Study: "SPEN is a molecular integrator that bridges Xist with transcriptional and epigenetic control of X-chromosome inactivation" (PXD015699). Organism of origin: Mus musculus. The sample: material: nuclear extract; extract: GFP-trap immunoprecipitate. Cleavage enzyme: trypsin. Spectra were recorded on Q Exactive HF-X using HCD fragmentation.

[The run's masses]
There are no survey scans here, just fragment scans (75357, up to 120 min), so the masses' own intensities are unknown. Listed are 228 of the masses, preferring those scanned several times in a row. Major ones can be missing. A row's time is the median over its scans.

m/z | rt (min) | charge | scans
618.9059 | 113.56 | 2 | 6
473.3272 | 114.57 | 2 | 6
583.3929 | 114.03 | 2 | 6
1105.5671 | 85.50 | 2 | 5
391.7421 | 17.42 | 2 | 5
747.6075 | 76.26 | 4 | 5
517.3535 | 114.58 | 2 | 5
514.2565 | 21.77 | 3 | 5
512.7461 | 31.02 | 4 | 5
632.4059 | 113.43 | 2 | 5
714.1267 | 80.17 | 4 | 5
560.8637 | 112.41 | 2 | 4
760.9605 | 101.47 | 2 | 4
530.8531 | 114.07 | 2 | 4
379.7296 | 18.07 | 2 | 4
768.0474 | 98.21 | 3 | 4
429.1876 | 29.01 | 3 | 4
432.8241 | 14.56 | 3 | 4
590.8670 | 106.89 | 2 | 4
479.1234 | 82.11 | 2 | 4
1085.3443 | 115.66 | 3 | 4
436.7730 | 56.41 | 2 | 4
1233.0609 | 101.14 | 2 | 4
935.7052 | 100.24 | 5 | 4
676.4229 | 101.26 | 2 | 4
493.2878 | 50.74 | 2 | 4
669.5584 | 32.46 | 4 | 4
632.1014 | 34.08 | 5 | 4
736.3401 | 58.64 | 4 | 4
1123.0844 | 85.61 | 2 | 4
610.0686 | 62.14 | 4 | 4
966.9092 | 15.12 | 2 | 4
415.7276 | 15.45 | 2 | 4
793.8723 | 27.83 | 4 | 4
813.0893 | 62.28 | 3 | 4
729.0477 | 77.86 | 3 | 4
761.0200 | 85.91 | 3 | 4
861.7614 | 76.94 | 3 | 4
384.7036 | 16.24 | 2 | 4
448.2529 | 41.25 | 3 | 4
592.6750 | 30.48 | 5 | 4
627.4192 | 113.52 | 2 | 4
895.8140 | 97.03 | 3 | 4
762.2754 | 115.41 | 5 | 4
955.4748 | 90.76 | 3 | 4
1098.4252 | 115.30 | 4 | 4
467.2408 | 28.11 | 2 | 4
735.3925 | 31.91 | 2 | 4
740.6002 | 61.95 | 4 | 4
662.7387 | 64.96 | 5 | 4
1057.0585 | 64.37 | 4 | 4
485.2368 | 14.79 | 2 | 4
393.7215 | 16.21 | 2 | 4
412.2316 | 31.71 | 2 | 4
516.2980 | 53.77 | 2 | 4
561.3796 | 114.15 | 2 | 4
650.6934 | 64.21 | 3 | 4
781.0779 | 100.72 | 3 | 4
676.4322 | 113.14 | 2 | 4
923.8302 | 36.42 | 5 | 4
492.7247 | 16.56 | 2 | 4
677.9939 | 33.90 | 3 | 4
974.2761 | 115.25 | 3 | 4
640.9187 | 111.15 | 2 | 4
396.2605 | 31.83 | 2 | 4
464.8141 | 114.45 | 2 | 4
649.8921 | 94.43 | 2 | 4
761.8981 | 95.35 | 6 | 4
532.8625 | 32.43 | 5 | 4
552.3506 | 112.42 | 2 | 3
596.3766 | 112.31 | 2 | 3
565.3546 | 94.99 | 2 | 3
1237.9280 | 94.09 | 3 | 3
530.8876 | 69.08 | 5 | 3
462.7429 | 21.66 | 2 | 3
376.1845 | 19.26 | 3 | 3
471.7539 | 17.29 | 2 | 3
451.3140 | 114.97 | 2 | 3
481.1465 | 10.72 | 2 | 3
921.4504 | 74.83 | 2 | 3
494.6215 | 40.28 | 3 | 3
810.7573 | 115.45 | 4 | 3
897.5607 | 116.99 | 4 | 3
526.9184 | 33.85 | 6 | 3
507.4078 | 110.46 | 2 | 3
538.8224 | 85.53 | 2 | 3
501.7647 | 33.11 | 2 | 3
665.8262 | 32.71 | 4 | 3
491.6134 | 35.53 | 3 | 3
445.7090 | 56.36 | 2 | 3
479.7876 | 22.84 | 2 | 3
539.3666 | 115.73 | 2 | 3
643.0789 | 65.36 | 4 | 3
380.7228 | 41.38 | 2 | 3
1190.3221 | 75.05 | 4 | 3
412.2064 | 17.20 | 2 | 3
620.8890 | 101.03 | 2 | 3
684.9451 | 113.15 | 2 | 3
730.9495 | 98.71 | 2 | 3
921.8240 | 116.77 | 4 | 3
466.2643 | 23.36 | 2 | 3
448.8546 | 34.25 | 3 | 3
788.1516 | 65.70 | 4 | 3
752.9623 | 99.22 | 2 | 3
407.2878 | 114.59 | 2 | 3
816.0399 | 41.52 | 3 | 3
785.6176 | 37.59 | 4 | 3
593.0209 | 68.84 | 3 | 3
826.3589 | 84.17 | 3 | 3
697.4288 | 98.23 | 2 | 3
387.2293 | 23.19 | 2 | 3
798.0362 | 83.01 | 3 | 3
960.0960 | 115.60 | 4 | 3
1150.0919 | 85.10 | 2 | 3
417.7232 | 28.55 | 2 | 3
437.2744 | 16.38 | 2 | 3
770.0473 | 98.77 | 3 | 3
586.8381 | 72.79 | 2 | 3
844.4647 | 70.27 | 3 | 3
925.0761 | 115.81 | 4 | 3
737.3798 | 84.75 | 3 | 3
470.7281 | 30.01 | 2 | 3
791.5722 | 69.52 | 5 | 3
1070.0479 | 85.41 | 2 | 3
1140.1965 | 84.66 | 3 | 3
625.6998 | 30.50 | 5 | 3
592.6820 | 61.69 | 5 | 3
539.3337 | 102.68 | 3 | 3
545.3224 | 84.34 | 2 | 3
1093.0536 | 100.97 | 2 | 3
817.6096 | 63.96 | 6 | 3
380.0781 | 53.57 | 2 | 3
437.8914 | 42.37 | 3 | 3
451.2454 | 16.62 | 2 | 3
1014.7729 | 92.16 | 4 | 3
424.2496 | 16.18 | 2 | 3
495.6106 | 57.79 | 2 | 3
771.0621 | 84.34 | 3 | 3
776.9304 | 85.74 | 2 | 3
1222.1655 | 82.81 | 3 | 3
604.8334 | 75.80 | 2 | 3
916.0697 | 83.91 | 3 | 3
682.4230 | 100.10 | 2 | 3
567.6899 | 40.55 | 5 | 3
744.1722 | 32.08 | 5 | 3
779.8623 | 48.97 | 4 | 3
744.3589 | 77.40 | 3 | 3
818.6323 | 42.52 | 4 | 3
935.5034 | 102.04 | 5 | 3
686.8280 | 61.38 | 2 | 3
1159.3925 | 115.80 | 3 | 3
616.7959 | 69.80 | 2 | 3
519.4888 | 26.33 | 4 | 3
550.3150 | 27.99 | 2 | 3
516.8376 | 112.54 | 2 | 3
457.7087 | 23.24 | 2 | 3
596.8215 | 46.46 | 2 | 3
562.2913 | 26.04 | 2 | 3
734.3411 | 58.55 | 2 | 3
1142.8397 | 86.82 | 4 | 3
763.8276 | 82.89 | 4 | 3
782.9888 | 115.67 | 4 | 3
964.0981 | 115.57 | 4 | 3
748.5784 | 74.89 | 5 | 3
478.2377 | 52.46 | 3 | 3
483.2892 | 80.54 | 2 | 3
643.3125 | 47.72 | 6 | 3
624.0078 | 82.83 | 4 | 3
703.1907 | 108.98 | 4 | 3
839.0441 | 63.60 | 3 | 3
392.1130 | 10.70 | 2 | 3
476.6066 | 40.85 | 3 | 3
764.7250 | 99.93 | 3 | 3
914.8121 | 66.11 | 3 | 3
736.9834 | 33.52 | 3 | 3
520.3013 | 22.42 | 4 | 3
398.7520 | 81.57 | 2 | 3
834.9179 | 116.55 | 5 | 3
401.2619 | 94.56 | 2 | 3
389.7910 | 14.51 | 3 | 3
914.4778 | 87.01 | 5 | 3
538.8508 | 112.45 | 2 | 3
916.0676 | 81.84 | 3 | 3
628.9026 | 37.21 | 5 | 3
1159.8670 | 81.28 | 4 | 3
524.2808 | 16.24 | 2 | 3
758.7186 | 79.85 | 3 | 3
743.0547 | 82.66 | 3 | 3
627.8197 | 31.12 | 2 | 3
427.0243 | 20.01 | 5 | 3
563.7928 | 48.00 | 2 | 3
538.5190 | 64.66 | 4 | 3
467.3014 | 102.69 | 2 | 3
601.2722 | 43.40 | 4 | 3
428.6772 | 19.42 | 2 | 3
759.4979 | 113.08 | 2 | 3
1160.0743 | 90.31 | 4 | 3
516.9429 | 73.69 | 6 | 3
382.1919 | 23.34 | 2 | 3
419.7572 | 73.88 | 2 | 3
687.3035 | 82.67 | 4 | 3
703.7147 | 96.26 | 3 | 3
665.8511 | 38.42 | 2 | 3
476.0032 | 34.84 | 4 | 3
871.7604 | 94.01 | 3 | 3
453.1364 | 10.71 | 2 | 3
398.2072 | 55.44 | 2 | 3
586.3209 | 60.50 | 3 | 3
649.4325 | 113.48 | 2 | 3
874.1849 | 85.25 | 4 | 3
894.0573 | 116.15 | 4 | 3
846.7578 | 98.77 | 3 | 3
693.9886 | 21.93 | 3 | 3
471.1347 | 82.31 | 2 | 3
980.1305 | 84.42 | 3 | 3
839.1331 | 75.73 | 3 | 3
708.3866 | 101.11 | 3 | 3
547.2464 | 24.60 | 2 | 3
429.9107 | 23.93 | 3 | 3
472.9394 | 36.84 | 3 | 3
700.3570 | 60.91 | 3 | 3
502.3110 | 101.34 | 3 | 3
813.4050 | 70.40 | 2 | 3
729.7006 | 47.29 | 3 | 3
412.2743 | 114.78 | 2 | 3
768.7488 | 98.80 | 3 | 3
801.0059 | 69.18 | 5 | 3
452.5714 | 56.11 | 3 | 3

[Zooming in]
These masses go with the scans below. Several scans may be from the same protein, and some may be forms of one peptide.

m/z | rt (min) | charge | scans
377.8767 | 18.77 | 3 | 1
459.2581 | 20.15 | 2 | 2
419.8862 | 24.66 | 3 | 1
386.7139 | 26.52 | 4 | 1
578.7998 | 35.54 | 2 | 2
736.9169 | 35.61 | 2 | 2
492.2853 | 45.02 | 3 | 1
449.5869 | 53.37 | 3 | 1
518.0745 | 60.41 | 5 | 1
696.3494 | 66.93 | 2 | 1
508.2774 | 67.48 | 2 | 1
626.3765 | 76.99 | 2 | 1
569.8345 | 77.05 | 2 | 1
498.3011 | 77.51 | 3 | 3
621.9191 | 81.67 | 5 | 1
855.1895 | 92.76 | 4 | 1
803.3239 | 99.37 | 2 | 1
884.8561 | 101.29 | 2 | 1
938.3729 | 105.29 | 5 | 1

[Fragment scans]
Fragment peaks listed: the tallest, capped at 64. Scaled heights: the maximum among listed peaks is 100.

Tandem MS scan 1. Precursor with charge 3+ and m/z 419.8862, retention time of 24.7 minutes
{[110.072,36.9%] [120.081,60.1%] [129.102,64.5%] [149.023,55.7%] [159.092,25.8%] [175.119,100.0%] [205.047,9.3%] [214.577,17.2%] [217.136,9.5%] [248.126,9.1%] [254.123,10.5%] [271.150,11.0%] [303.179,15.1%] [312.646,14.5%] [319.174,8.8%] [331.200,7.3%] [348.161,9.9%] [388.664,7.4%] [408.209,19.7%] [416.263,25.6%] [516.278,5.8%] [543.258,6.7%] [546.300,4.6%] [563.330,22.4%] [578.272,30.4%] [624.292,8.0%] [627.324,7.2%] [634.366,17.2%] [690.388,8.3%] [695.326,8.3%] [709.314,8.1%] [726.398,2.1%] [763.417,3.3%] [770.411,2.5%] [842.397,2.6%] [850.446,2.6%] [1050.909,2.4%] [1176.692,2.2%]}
Marked peaks:
175.119 → y1
303.179 → y2
416.263 → y3
563.330 → y4
634.366 → y5
763.417 → y6
850.446 → y7
271.150 → b2
408.209 → b3
248.126 → b4^2
624.292 → b5
312.646 → b5^2
695.326 → b6
348.161 → b6^2
842.397 → b7
546.300 → y4-NH3
254.123 → b2-NH3
110.072 → H immonium
120.081 → F immonium
Best candidate: NRHSEAFLQR [99%]
Source protein: Mitochondrial import inner membrane translocase subunit Tim29 (Timm29, Q8BGX2)

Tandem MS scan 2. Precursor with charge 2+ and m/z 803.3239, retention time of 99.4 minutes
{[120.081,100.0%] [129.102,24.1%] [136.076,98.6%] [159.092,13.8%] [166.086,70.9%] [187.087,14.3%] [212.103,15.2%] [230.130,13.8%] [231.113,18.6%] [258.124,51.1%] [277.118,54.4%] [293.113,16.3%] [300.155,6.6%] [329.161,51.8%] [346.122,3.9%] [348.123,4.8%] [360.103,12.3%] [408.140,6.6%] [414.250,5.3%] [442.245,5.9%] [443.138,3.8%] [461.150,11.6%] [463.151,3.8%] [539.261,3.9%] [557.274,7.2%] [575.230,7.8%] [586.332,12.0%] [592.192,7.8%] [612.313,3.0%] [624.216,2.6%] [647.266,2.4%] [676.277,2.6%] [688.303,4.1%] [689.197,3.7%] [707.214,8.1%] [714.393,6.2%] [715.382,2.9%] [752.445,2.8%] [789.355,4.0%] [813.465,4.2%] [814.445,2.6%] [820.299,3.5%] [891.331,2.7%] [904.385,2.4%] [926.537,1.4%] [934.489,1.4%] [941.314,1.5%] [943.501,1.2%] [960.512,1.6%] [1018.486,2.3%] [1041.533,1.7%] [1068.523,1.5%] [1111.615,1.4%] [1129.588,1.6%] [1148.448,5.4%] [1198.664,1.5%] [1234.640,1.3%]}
Marked peaks:
166.086 → y1
258.124 → b2
329.161 → b3
442.245 → b4
557.274 → b5
789.355 → b7
904.385 → b8
1148.448 → b10
277.118 → y2-H2O
539.261 → b5-H2O
230.130 → a2
414.250 → a4
293.113 → YE internal
300.155 → AID internal
346.122 → TDE internal
348.123 → DMT internal
360.103 → DED internal
408.140 → EDY internal
461.150 → TDED internal
463.151 → DMTD internal
120.081 → F immonium
136.076 → Y immonium
159.092 → W immonium
Best candidate: AWAIDMTDEDYEF [99%]
Source protein: DNA topoisomerase 1 (Top1, Q04750)

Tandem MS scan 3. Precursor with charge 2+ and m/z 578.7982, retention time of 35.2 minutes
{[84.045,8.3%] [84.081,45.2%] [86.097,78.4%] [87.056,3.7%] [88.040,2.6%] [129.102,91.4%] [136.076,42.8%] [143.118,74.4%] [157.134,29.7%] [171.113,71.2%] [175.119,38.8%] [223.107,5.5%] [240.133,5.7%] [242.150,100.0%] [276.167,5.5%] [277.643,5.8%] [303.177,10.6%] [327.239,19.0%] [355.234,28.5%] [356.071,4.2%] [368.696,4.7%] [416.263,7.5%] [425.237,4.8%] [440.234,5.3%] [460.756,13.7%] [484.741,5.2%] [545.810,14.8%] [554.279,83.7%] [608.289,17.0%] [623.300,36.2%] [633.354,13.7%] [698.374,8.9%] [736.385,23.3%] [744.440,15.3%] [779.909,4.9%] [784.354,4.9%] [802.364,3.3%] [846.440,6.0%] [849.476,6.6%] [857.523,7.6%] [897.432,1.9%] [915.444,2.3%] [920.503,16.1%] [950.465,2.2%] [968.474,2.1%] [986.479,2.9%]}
Marked peaks:
175.119 → y1
303.177 → y2
440.234 → y3
554.279 → y4
802.364 → y6
915.444 → y7
986.479 → y8
171.113 → b2
242.150 → b3
355.234 → b4
143.118 → a2
327.239 → a4
84.045 → Q-NH3 immonium
86.097 → L/I immonium
87.056 → N immonium
Best candidate: AVAILC(diox)NHQR [90%]
Source protein: DNA topoisomerase 1 (Top1, Q04750)

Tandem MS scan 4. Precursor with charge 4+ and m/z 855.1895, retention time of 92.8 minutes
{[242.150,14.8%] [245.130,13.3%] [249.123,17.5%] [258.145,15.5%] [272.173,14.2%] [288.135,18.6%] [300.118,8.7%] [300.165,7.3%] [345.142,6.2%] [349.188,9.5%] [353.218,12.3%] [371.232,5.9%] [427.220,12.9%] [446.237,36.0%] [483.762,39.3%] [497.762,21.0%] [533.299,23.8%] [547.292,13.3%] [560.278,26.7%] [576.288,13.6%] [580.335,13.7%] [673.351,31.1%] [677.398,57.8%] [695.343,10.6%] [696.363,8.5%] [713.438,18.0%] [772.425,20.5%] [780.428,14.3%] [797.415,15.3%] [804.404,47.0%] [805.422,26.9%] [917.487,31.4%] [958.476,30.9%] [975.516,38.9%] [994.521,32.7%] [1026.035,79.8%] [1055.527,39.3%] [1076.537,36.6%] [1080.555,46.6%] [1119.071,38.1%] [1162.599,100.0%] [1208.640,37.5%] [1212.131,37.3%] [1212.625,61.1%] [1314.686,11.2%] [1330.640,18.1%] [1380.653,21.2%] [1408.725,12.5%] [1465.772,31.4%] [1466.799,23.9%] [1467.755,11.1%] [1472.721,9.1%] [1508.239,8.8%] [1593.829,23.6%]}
Marked peaks:
349.188 → y3
446.237 → y4
560.278 → y5
673.351 → y6
804.404 → y7
917.487 → y8
1080.555 → y9
1208.640 → y10
1465.772 → y13
1593.829 → y14
797.415 → y14^2
975.516 → y17^2
1026.035 → y18^2
1119.071 → y19^2
1162.599 → y20^2
1212.131 → y21^2
695.343 → b6
994.521 → b8
497.762 → b8^2
547.292 → b9^2
1467.755 → b12
696.363 → y12-NH3^2
576.288 → b5-H2O
1076.537 → b9-NH3
242.150 → IQ internal
245.130 → IM internal
258.145 → GSI internal
288.135 → TW internal
345.142 → TEN internal
1212.625 → y21^2+i
Best candidate: HDNKVTWLVSWTENIQGSIKYIMLNPSSR via the M+1 peak [99%]
Source protein: DNA topoisomerase 1 (Top1, Q04750)

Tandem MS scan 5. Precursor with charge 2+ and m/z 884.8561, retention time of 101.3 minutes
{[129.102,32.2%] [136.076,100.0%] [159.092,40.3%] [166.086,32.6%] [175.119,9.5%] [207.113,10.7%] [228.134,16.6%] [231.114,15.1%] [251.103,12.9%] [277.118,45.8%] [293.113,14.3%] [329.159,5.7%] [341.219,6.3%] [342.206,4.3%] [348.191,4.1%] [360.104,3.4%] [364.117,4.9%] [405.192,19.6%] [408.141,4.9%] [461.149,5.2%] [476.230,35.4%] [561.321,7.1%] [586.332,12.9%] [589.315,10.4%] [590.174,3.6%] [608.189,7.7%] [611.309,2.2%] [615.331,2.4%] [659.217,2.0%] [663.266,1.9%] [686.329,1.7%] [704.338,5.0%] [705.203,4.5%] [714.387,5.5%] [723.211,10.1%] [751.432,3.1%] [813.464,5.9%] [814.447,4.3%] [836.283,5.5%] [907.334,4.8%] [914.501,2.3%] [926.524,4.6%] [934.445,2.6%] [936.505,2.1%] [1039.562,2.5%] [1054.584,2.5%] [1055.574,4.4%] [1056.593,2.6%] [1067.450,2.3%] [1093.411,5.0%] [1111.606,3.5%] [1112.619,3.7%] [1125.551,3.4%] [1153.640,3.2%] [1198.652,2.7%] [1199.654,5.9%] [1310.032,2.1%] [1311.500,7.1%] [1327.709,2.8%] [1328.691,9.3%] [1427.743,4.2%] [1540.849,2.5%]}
Marked peaks:
166.086 → y1
405.192 → b3
476.230 → b4
589.315 → b5
704.338 → b6
1067.450 → b9
277.118 → y2-H2O
686.329 → b6-H2O
561.321 → a5
293.113 → YE internal
329.159 → AWA internal
360.104 → DED internal
364.117 → DM(ox)T internal
408.141 → EDY internal
461.149 → TDED internal
136.076 → Y immonium
159.092 → W immonium
Best candidate: FAWAIDM(ox)TDEDYEF [99%]
Source protein: DNA topoisomerase 1 (Top1, Q04750)

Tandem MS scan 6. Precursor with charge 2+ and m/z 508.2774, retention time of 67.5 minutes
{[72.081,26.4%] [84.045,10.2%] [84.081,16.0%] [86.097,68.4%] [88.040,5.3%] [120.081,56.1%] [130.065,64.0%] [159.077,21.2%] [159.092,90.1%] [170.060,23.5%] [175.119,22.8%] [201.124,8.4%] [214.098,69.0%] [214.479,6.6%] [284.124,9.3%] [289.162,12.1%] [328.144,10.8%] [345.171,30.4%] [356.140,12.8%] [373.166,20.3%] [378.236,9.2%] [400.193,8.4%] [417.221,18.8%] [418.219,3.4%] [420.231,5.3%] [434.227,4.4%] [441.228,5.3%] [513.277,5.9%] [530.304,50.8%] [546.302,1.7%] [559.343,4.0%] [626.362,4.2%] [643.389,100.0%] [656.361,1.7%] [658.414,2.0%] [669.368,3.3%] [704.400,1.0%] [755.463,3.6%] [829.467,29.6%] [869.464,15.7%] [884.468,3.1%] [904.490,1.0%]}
Marked peaks:
175.119 → y1
289.162 → y2
417.221 → y3
530.304 → y4
643.389 → y5
829.467 → y6
373.166 → b2
400.193 → y3-NH3
513.277 → y4-NH3
626.362 → y5-NH3
345.171 → a2
84.045 → Q-NH3 immonium
86.097 → L/I immonium
159.092 → W immonium
Best candidate: WWILQNR [99%]
Source protein: Mitochondrial import inner membrane translocase subunit Tim29 (Timm29, Q8BGX2)

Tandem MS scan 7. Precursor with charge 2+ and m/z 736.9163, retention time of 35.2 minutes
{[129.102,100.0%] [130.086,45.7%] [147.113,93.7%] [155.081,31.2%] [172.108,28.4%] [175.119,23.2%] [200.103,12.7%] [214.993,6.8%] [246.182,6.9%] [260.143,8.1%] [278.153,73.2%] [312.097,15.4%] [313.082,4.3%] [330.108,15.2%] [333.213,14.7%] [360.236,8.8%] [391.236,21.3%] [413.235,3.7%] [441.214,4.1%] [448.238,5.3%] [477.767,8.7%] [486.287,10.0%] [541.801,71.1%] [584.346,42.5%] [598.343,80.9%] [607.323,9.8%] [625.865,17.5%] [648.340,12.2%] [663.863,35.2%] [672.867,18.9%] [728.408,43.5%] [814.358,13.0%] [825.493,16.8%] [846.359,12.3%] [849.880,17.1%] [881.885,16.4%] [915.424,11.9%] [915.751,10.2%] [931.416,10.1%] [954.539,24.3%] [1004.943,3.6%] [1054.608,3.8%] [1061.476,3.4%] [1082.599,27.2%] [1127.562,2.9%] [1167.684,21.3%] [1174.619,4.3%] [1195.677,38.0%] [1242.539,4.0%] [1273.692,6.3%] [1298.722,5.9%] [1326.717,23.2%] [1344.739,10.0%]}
Marked peaks:
147.113 → y1
278.153 → y2
391.236 → y3
648.340 → y5
1174.619 → y9
1273.692 → y10
1344.739 → y11
672.867 → y11^2
825.493 → b7
954.539 → b8
477.767 → b8^2
1082.599 → b9
541.801 → b9^2
1195.677 → b10
598.343 → b10^2
1326.717 → b11
663.863 → b11^2
129.102 → y1-H2O
130.086 → y1-NH3
260.143 → y2-H2O
1167.684 → a10
1298.722 → a11
728.408 → precursor-NH3^2
Best candidate: KAVQRLEEQLMK [99%]
Source protein: DNA topoisomerase 1 (Top1, Q04750)

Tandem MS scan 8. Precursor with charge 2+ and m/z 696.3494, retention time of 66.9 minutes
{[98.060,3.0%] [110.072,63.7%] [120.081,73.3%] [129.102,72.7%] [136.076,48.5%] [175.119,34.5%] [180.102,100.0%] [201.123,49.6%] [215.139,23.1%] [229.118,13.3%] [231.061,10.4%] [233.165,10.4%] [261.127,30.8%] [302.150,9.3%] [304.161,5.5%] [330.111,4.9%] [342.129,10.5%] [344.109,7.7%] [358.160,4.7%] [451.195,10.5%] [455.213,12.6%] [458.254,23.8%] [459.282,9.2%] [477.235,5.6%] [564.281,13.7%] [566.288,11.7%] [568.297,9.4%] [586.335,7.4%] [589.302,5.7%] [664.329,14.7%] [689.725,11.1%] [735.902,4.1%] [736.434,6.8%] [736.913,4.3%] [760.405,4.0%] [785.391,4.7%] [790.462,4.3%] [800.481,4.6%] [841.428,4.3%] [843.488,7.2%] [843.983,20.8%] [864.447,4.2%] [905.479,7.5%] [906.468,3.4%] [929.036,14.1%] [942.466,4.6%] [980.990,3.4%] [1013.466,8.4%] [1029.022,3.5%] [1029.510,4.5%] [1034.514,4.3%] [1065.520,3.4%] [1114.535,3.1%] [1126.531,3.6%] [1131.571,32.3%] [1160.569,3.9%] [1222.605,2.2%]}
Marked peaks:
451.195 → y4
564.281 → y5
790.462 → y7
905.479 → y8
1034.514 → y9
1131.571 → y10
566.288 → y10^2
261.127 → b2
129.102 → y1-H2O
1114.535 → y10-NH3
Best candidate: IM(ox)PEDIIINCSK [90%]
Source protein: DNA topoisomerase 1 (Top1, Q04750)

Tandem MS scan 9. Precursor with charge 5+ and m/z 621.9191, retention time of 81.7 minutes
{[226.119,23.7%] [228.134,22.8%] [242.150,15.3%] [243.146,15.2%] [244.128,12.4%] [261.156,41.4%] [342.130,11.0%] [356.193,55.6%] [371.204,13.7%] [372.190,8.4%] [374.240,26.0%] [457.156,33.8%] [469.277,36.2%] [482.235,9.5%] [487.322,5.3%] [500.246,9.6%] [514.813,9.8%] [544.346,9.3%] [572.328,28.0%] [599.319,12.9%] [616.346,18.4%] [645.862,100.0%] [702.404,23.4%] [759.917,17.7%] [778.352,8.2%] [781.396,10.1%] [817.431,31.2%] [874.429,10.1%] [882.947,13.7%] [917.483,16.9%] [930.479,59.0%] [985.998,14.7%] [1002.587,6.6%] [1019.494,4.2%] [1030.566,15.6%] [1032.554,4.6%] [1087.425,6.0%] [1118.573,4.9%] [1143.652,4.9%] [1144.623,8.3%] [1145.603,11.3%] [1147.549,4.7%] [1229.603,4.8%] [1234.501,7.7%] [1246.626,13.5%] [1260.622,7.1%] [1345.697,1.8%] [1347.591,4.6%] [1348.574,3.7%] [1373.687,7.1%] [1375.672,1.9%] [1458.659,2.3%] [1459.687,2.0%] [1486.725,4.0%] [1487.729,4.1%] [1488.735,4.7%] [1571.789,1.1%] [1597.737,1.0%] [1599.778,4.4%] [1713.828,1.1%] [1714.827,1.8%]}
Marked peaks:
261.156 → y2
374.240 → y3
487.322 → y4
544.346 → y5
514.813 → y9^2
1143.652 → y10
572.328 → y10^2
645.862 → y11^2
702.404 → y12^2
759.917 → y13^2
817.431 → y14^2
930.479 → y16^2
228.134 → b2
356.193 → b3
469.277 → b4
616.346 → b5
1118.573 → b9
1246.626 → b10
243.146 → y2-H2O
244.128 → y2-NH3
985.998 → y17-NH3^2
599.319 → b5-NH3
1229.603 → b10-NH3
226.119 → QP internal
242.150 → LQ internal
342.130 → PED internal
371.204 → NKQ internal
372.190 → ENK internal
457.156 → PEDD internal
500.246 → ENKQ internal
Best candidate: NLQLFMENKQPEDDLFDRLNTGILNK [99%]
Source protein: DNA topoisomerase 1 (Top1, Q04750)

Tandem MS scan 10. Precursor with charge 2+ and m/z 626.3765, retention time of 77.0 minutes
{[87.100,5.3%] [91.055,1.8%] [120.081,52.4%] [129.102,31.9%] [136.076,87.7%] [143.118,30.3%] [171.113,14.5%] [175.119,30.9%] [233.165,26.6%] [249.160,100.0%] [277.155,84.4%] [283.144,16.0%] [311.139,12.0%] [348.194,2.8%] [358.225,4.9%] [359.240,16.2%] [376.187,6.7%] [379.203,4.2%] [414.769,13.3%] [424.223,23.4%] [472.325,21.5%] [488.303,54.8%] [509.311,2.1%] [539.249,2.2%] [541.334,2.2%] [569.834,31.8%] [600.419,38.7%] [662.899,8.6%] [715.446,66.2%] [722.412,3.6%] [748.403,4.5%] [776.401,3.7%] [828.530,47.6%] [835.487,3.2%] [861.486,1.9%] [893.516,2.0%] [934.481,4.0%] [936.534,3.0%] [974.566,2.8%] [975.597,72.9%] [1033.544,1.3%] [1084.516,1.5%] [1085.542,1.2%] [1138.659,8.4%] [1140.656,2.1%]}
Marked peaks:
175.119 → y1
359.240 → y3
472.325 → y4
600.419 → y5
715.446 → y6
358.225 → y6^2
828.530 → y7
414.769 → y7^2
975.597 → y8
488.303 → y8^2
1138.659 → y9
569.834 → y9^2
277.155 → b2
424.223 → b3
893.516 → b7
249.160 → a2
283.144 → YF-CO internal
311.139 → YF internal
376.187 → FID internal
539.249 → YFID internal
120.081 → F immonium
136.076 → Y immonium
Best candidate: LYFIDKLALR [99%]
Source protein: DNA topoisomerase 1 (Top1, Q04750) (or a close relative)

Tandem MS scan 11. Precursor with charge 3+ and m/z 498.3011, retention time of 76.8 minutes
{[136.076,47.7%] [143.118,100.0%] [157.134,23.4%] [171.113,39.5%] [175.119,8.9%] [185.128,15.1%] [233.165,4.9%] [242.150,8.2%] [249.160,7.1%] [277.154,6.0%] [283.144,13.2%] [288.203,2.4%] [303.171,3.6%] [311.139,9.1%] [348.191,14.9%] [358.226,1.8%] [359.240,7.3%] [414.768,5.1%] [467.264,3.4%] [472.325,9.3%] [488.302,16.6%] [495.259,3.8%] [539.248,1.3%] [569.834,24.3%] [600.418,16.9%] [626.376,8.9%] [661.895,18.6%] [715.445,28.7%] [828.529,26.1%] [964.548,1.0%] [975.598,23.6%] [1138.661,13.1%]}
Relative to scan 10, this peptide measures about 241.14 Da heavier. The peaks in common include that scan's y6, y6^2, y7, y7^2, y8, y8^2, y9 and y9^2.
Marked peaks:
175.119 → y1
288.203 → y2
359.240 → y3
472.325 → y4
600.418 → y5
715.445 → y6
358.226 → y6^2
828.529 → y7
414.768 → y7^2
975.598 → y8
488.302 → y8^2
1138.661 → y9
569.834 → y9^2
626.376 → y10^2
661.895 → y11^2
171.113 → b2
242.150 → b3
143.118 → a2
157.134 → AL-CO internal
185.128 → AL internal
249.160 → LY-CO internal
277.154 → LY internal
283.144 → YF-CO internal
311.139 → YF internal
348.191 → ALY internal
495.259 → ALYF internal
539.248 → YFID internal
136.076 → Y immonium
Best candidate: AVALYFIDKLALR [99%]
Source protein: DNA topoisomerase 1 (Top1, Q04750) (or a close relative)

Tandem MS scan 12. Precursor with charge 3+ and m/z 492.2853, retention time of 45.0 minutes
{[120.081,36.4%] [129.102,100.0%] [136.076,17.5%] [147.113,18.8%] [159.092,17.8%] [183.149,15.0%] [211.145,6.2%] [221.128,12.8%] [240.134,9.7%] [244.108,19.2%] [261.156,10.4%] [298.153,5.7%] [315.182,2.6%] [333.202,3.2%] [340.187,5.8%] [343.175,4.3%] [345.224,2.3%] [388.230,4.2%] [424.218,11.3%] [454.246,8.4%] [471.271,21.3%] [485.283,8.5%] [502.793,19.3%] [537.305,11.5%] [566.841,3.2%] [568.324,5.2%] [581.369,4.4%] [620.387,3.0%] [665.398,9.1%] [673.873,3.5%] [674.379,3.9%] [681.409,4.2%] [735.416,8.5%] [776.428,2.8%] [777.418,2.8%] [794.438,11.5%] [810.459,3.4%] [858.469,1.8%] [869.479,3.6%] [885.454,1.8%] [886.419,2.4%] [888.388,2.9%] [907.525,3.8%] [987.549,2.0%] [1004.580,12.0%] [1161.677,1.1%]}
Marked peaks:
147.113 → y1
261.156 → y2
424.218 → y3
537.305 → y4
665.398 → y5
333.202 → y5^2
794.438 → y6
907.525 → y7
1004.580 → y8
502.793 → y8^2
673.873 → y11^2
315.182 → b2
471.271 → b4
568.324 → b5
681.409 → b6
129.102 → y1-H2O
776.428 → y6-H2O
777.418 → y6-NH3
987.549 → y8-NH3
298.153 → b2-NH3
454.246 → b4-NH3
183.149 → PI-CO internal
211.145 → PI internal
244.108 → WG internal
340.187 → PIE internal
343.175 → WGV internal
581.369 → PIEKI internal
136.076 → Y immonium
159.092 → W immonium
674.379 → y11^2+i
Best candidate: KWGVPIEKIYNK [99%]
Source protein: DNA topoisomerase 1 (Top1, Q04750)

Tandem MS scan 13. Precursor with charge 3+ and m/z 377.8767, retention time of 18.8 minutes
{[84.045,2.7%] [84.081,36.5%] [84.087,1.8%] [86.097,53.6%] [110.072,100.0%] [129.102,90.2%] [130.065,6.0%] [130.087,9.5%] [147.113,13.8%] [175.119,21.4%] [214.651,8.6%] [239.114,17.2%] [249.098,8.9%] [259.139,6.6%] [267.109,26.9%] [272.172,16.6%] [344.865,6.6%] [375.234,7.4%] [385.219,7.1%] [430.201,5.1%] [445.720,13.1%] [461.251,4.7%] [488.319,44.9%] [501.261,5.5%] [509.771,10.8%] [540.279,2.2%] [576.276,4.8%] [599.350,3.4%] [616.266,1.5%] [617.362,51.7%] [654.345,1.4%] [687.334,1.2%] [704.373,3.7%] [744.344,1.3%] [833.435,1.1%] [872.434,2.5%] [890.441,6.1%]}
Marked peaks:
147.113 → y1
461.251 → y3
576.276 → y4
704.373 → y5
890.441 → y7
445.720 → y7^2
509.771 → y8^2
129.102 → y1-H2O
130.087 → y1-NH3
872.434 → y7-H2O
501.261 → y8-NH3^2
654.345 → b6-NH3
84.045 → E-H2O immonium
84.081 → K-NH3 immonium
86.097 → L/I immonium
Best candidate: IKGEKDWQK [99%]
Source protein: DNA topoisomerase 1 (Top1, Q04750)

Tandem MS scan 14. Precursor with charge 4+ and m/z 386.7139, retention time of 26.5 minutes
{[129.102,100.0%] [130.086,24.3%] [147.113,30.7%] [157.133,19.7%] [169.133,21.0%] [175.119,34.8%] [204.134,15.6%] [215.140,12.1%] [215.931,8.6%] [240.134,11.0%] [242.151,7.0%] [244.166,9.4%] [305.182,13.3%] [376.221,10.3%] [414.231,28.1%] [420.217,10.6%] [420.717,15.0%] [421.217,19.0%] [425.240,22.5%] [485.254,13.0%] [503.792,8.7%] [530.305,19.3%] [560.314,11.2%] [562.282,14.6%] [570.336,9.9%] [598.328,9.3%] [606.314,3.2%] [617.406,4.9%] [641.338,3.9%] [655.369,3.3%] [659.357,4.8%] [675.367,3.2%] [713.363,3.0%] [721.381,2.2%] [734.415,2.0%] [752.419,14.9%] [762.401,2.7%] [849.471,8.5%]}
Marked peaks:
147.113 → y1
655.369 → y5
752.419 → y6
849.471 → y7
425.240 → y7^2
414.231 → b4
129.102 → y1-H2O
130.086 → y1-NH3
606.314 → PGHKW internal
Best candidate: DAKVPSPPPGHKWK [90%]
Source protein: DNA topoisomerase 1 (Top1, Q04750)

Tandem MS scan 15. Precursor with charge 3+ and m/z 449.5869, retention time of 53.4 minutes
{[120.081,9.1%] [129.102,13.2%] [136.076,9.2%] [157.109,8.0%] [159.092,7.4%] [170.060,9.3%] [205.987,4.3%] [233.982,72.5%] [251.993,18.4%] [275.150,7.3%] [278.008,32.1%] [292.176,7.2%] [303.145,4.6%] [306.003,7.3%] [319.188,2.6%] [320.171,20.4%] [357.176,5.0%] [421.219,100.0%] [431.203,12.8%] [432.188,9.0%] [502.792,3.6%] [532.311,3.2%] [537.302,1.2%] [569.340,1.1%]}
Marked peaks:
537.302 → y4
502.792 → y8^2
129.102 → y1-H2O
136.076 → Y immonium
159.092 → W immonium
Best candidate: WGVPIEKIYNK [60%]
Source protein: DNA topoisomerase 1 (Top1, Q04750), if the peptide is right

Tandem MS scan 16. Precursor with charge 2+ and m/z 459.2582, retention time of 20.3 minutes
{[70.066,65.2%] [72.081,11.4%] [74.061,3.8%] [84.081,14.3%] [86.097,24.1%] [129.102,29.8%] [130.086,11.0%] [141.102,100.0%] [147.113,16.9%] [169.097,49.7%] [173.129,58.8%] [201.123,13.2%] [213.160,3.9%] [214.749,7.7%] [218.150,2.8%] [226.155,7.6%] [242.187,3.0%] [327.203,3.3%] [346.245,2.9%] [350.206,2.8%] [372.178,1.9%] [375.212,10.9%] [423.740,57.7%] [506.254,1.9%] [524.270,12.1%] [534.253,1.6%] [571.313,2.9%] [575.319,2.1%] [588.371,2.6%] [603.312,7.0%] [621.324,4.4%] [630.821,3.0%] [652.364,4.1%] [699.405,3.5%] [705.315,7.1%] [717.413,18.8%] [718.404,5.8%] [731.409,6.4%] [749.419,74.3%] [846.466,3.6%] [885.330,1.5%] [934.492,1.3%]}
Marked peaks:
147.113 → y1
524.270 → y4
652.364 → y5
749.419 → y6
375.212 → y6^2
846.466 → y7
423.740 → y7^2
169.097 → b2
129.102 → y1-H2O
130.086 → y1-NH3
506.254 → y4-H2O
731.409 → y6-H2O
141.102 → a2
226.155 → PK internal
327.203 → PKT internal
603.312 → PKTFE internal
70.066 → P immonium
74.061 → T immonium
84.081 → K-NH3 immonium
Best candidate: APPKTFEK [99%]
Source protein: DNA topoisomerase 1 (Top1, Q04750)

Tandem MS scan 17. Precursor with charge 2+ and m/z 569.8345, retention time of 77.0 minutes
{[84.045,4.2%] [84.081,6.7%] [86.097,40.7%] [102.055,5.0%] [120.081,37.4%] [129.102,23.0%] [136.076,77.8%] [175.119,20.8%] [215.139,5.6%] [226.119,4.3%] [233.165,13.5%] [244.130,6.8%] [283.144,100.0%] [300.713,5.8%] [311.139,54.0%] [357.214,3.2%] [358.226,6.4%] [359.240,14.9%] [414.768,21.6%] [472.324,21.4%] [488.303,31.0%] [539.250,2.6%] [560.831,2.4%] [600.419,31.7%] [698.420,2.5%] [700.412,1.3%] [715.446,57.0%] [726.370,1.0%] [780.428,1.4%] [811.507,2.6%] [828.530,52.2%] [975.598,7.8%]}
Compared with scan 10, this peptide measures about 113.08 Da lighter. The peaks in common include that scan's y4, y5, y6, y6^2, y7, y7^2, y8 and y8^2. Shifted by that mass: scan 10's b3 to 311.139 (b2 here), b7 to 780.428 (b6 here).
Marked peaks:
175.119 → y1
359.240 → y3
472.324 → y4
600.419 → y5
300.713 → y5^2
715.446 → y6
358.226 → y6^2
828.530 → y7
414.768 → y7^2
975.598 → y8
488.303 → y8^2
311.139 → b2
539.250 → b4
780.428 → b6
698.420 → y6-NH3
811.507 → y7-NH3
283.144 → a2
560.831 → precursor-H2O^2
244.130 → DK internal
357.214 → IDK internal
84.081 → K-NH3 immonium
86.097 → L/I immonium
120.081 → F immonium
136.076 → Y immonium
Best candidate: YFIDKLALR [99%]
Source protein: DNA topoisomerase 1 (Top1, Q04750) (or a close relative)

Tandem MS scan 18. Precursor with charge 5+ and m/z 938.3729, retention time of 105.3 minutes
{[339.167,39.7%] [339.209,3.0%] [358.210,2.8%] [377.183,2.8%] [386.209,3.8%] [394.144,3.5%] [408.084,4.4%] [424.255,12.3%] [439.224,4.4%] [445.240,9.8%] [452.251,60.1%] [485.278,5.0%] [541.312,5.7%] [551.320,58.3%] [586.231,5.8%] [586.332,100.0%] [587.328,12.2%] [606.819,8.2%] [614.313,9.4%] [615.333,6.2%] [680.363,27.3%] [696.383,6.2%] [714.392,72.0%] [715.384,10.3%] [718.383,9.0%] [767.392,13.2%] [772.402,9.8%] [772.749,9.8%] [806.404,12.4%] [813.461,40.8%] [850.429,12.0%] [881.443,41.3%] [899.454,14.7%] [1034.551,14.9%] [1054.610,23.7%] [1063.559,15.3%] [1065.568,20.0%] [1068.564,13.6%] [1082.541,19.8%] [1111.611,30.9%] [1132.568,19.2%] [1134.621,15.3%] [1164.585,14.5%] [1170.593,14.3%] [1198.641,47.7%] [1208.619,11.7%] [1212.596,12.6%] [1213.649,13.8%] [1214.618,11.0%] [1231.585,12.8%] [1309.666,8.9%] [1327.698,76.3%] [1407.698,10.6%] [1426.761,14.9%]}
Marked peaks: -
Best candidate: unidentified

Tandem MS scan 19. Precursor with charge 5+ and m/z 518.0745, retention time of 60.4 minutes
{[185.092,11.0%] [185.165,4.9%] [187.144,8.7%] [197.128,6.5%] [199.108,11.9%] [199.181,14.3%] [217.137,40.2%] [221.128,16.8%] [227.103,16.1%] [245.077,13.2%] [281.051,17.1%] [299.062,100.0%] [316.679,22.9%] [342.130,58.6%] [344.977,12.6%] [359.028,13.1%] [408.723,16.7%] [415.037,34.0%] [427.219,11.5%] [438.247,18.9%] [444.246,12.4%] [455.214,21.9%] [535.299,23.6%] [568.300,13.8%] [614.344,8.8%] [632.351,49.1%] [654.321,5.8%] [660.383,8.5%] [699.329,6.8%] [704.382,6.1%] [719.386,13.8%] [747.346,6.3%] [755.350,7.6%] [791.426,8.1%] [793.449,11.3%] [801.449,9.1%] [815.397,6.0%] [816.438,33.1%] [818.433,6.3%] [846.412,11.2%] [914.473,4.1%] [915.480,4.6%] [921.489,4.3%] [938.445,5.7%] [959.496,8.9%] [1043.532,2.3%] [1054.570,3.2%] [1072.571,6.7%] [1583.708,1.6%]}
Marked peaks:
438.247 → y4
535.299 → y5
632.351 → y6
316.679 → y6^2
719.386 → y7
816.438 → y8
408.723 → y8^2
217.137 → a2
342.130 → PED internal
455.214 → PEDI internal
568.300 → PEDII internal
Best candidate: IMPEDIIINCSKDAKVPSPPPGHK [90%]
Source protein: DNA topoisomerase 1 (Top1, Q04750)

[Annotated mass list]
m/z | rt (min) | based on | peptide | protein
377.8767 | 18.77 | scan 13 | IKGEKDWQK | Top1
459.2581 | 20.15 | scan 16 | APPKTFEK | Top1
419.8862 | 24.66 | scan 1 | NRHSEAFLQR | Timm29
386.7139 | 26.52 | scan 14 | DAKVPSPPPGHKWK | Top1
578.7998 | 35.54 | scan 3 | AVAILC(diox)NHQR | Top1
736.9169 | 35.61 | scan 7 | KAVQRLEEQLMK | Top1
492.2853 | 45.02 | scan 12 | KWGVPIEKIYNK | Top1
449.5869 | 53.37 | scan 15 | WGVPIEKIYNK (uncertain) | Top1, if the peptide is right
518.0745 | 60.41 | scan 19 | IMPEDIIINCSKDAKVPSPPPGHK | Top1
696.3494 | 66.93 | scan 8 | IM(ox)PEDIIINCSK | Top1
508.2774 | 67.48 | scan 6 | WWILQNR | Timm29
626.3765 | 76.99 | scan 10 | LYFIDKLALR | Top1 (or a close relative)
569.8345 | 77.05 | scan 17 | YFIDKLALR | Top1 (or a close relative)
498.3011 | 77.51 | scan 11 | AVALYFIDKLALR | Top1 (or a close relative)
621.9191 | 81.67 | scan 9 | NLQLFMENKQPEDDLFDRLNTGILNK | Top1
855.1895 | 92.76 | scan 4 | HDNKVTWLVSWTENIQGSIKYIMLNPSSR via the M+1 peak | Top1
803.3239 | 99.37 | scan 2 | AWAIDMTDEDYEF | Top1
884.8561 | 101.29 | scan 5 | FAWAIDM(ox)TDEDYEF | Top1
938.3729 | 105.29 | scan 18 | unlabelled | -

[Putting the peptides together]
- Scans 1 and 6: 2 peptides of Mitochondrial import inner membrane translocase subunit Tim29 (Timm29, Q8BGX2). These scans cover residues 109-118 and 178-184 of its 266 residues.
- Scans 2, 3, 4, 5, 7, 8, 9, 10, 11, 12, 13, 14, 16, 17 and 19: 15 peptides of DNA topoisomerase 1 (Top1, Q04750). These scans cover residues 379-404, 408-445, 478-490, 552-577, 627-644, 691-702, 737-748 and 754-767 of its 767 residues. 3 of the peptides could also come from a close relative. Scan 15 may belong here too.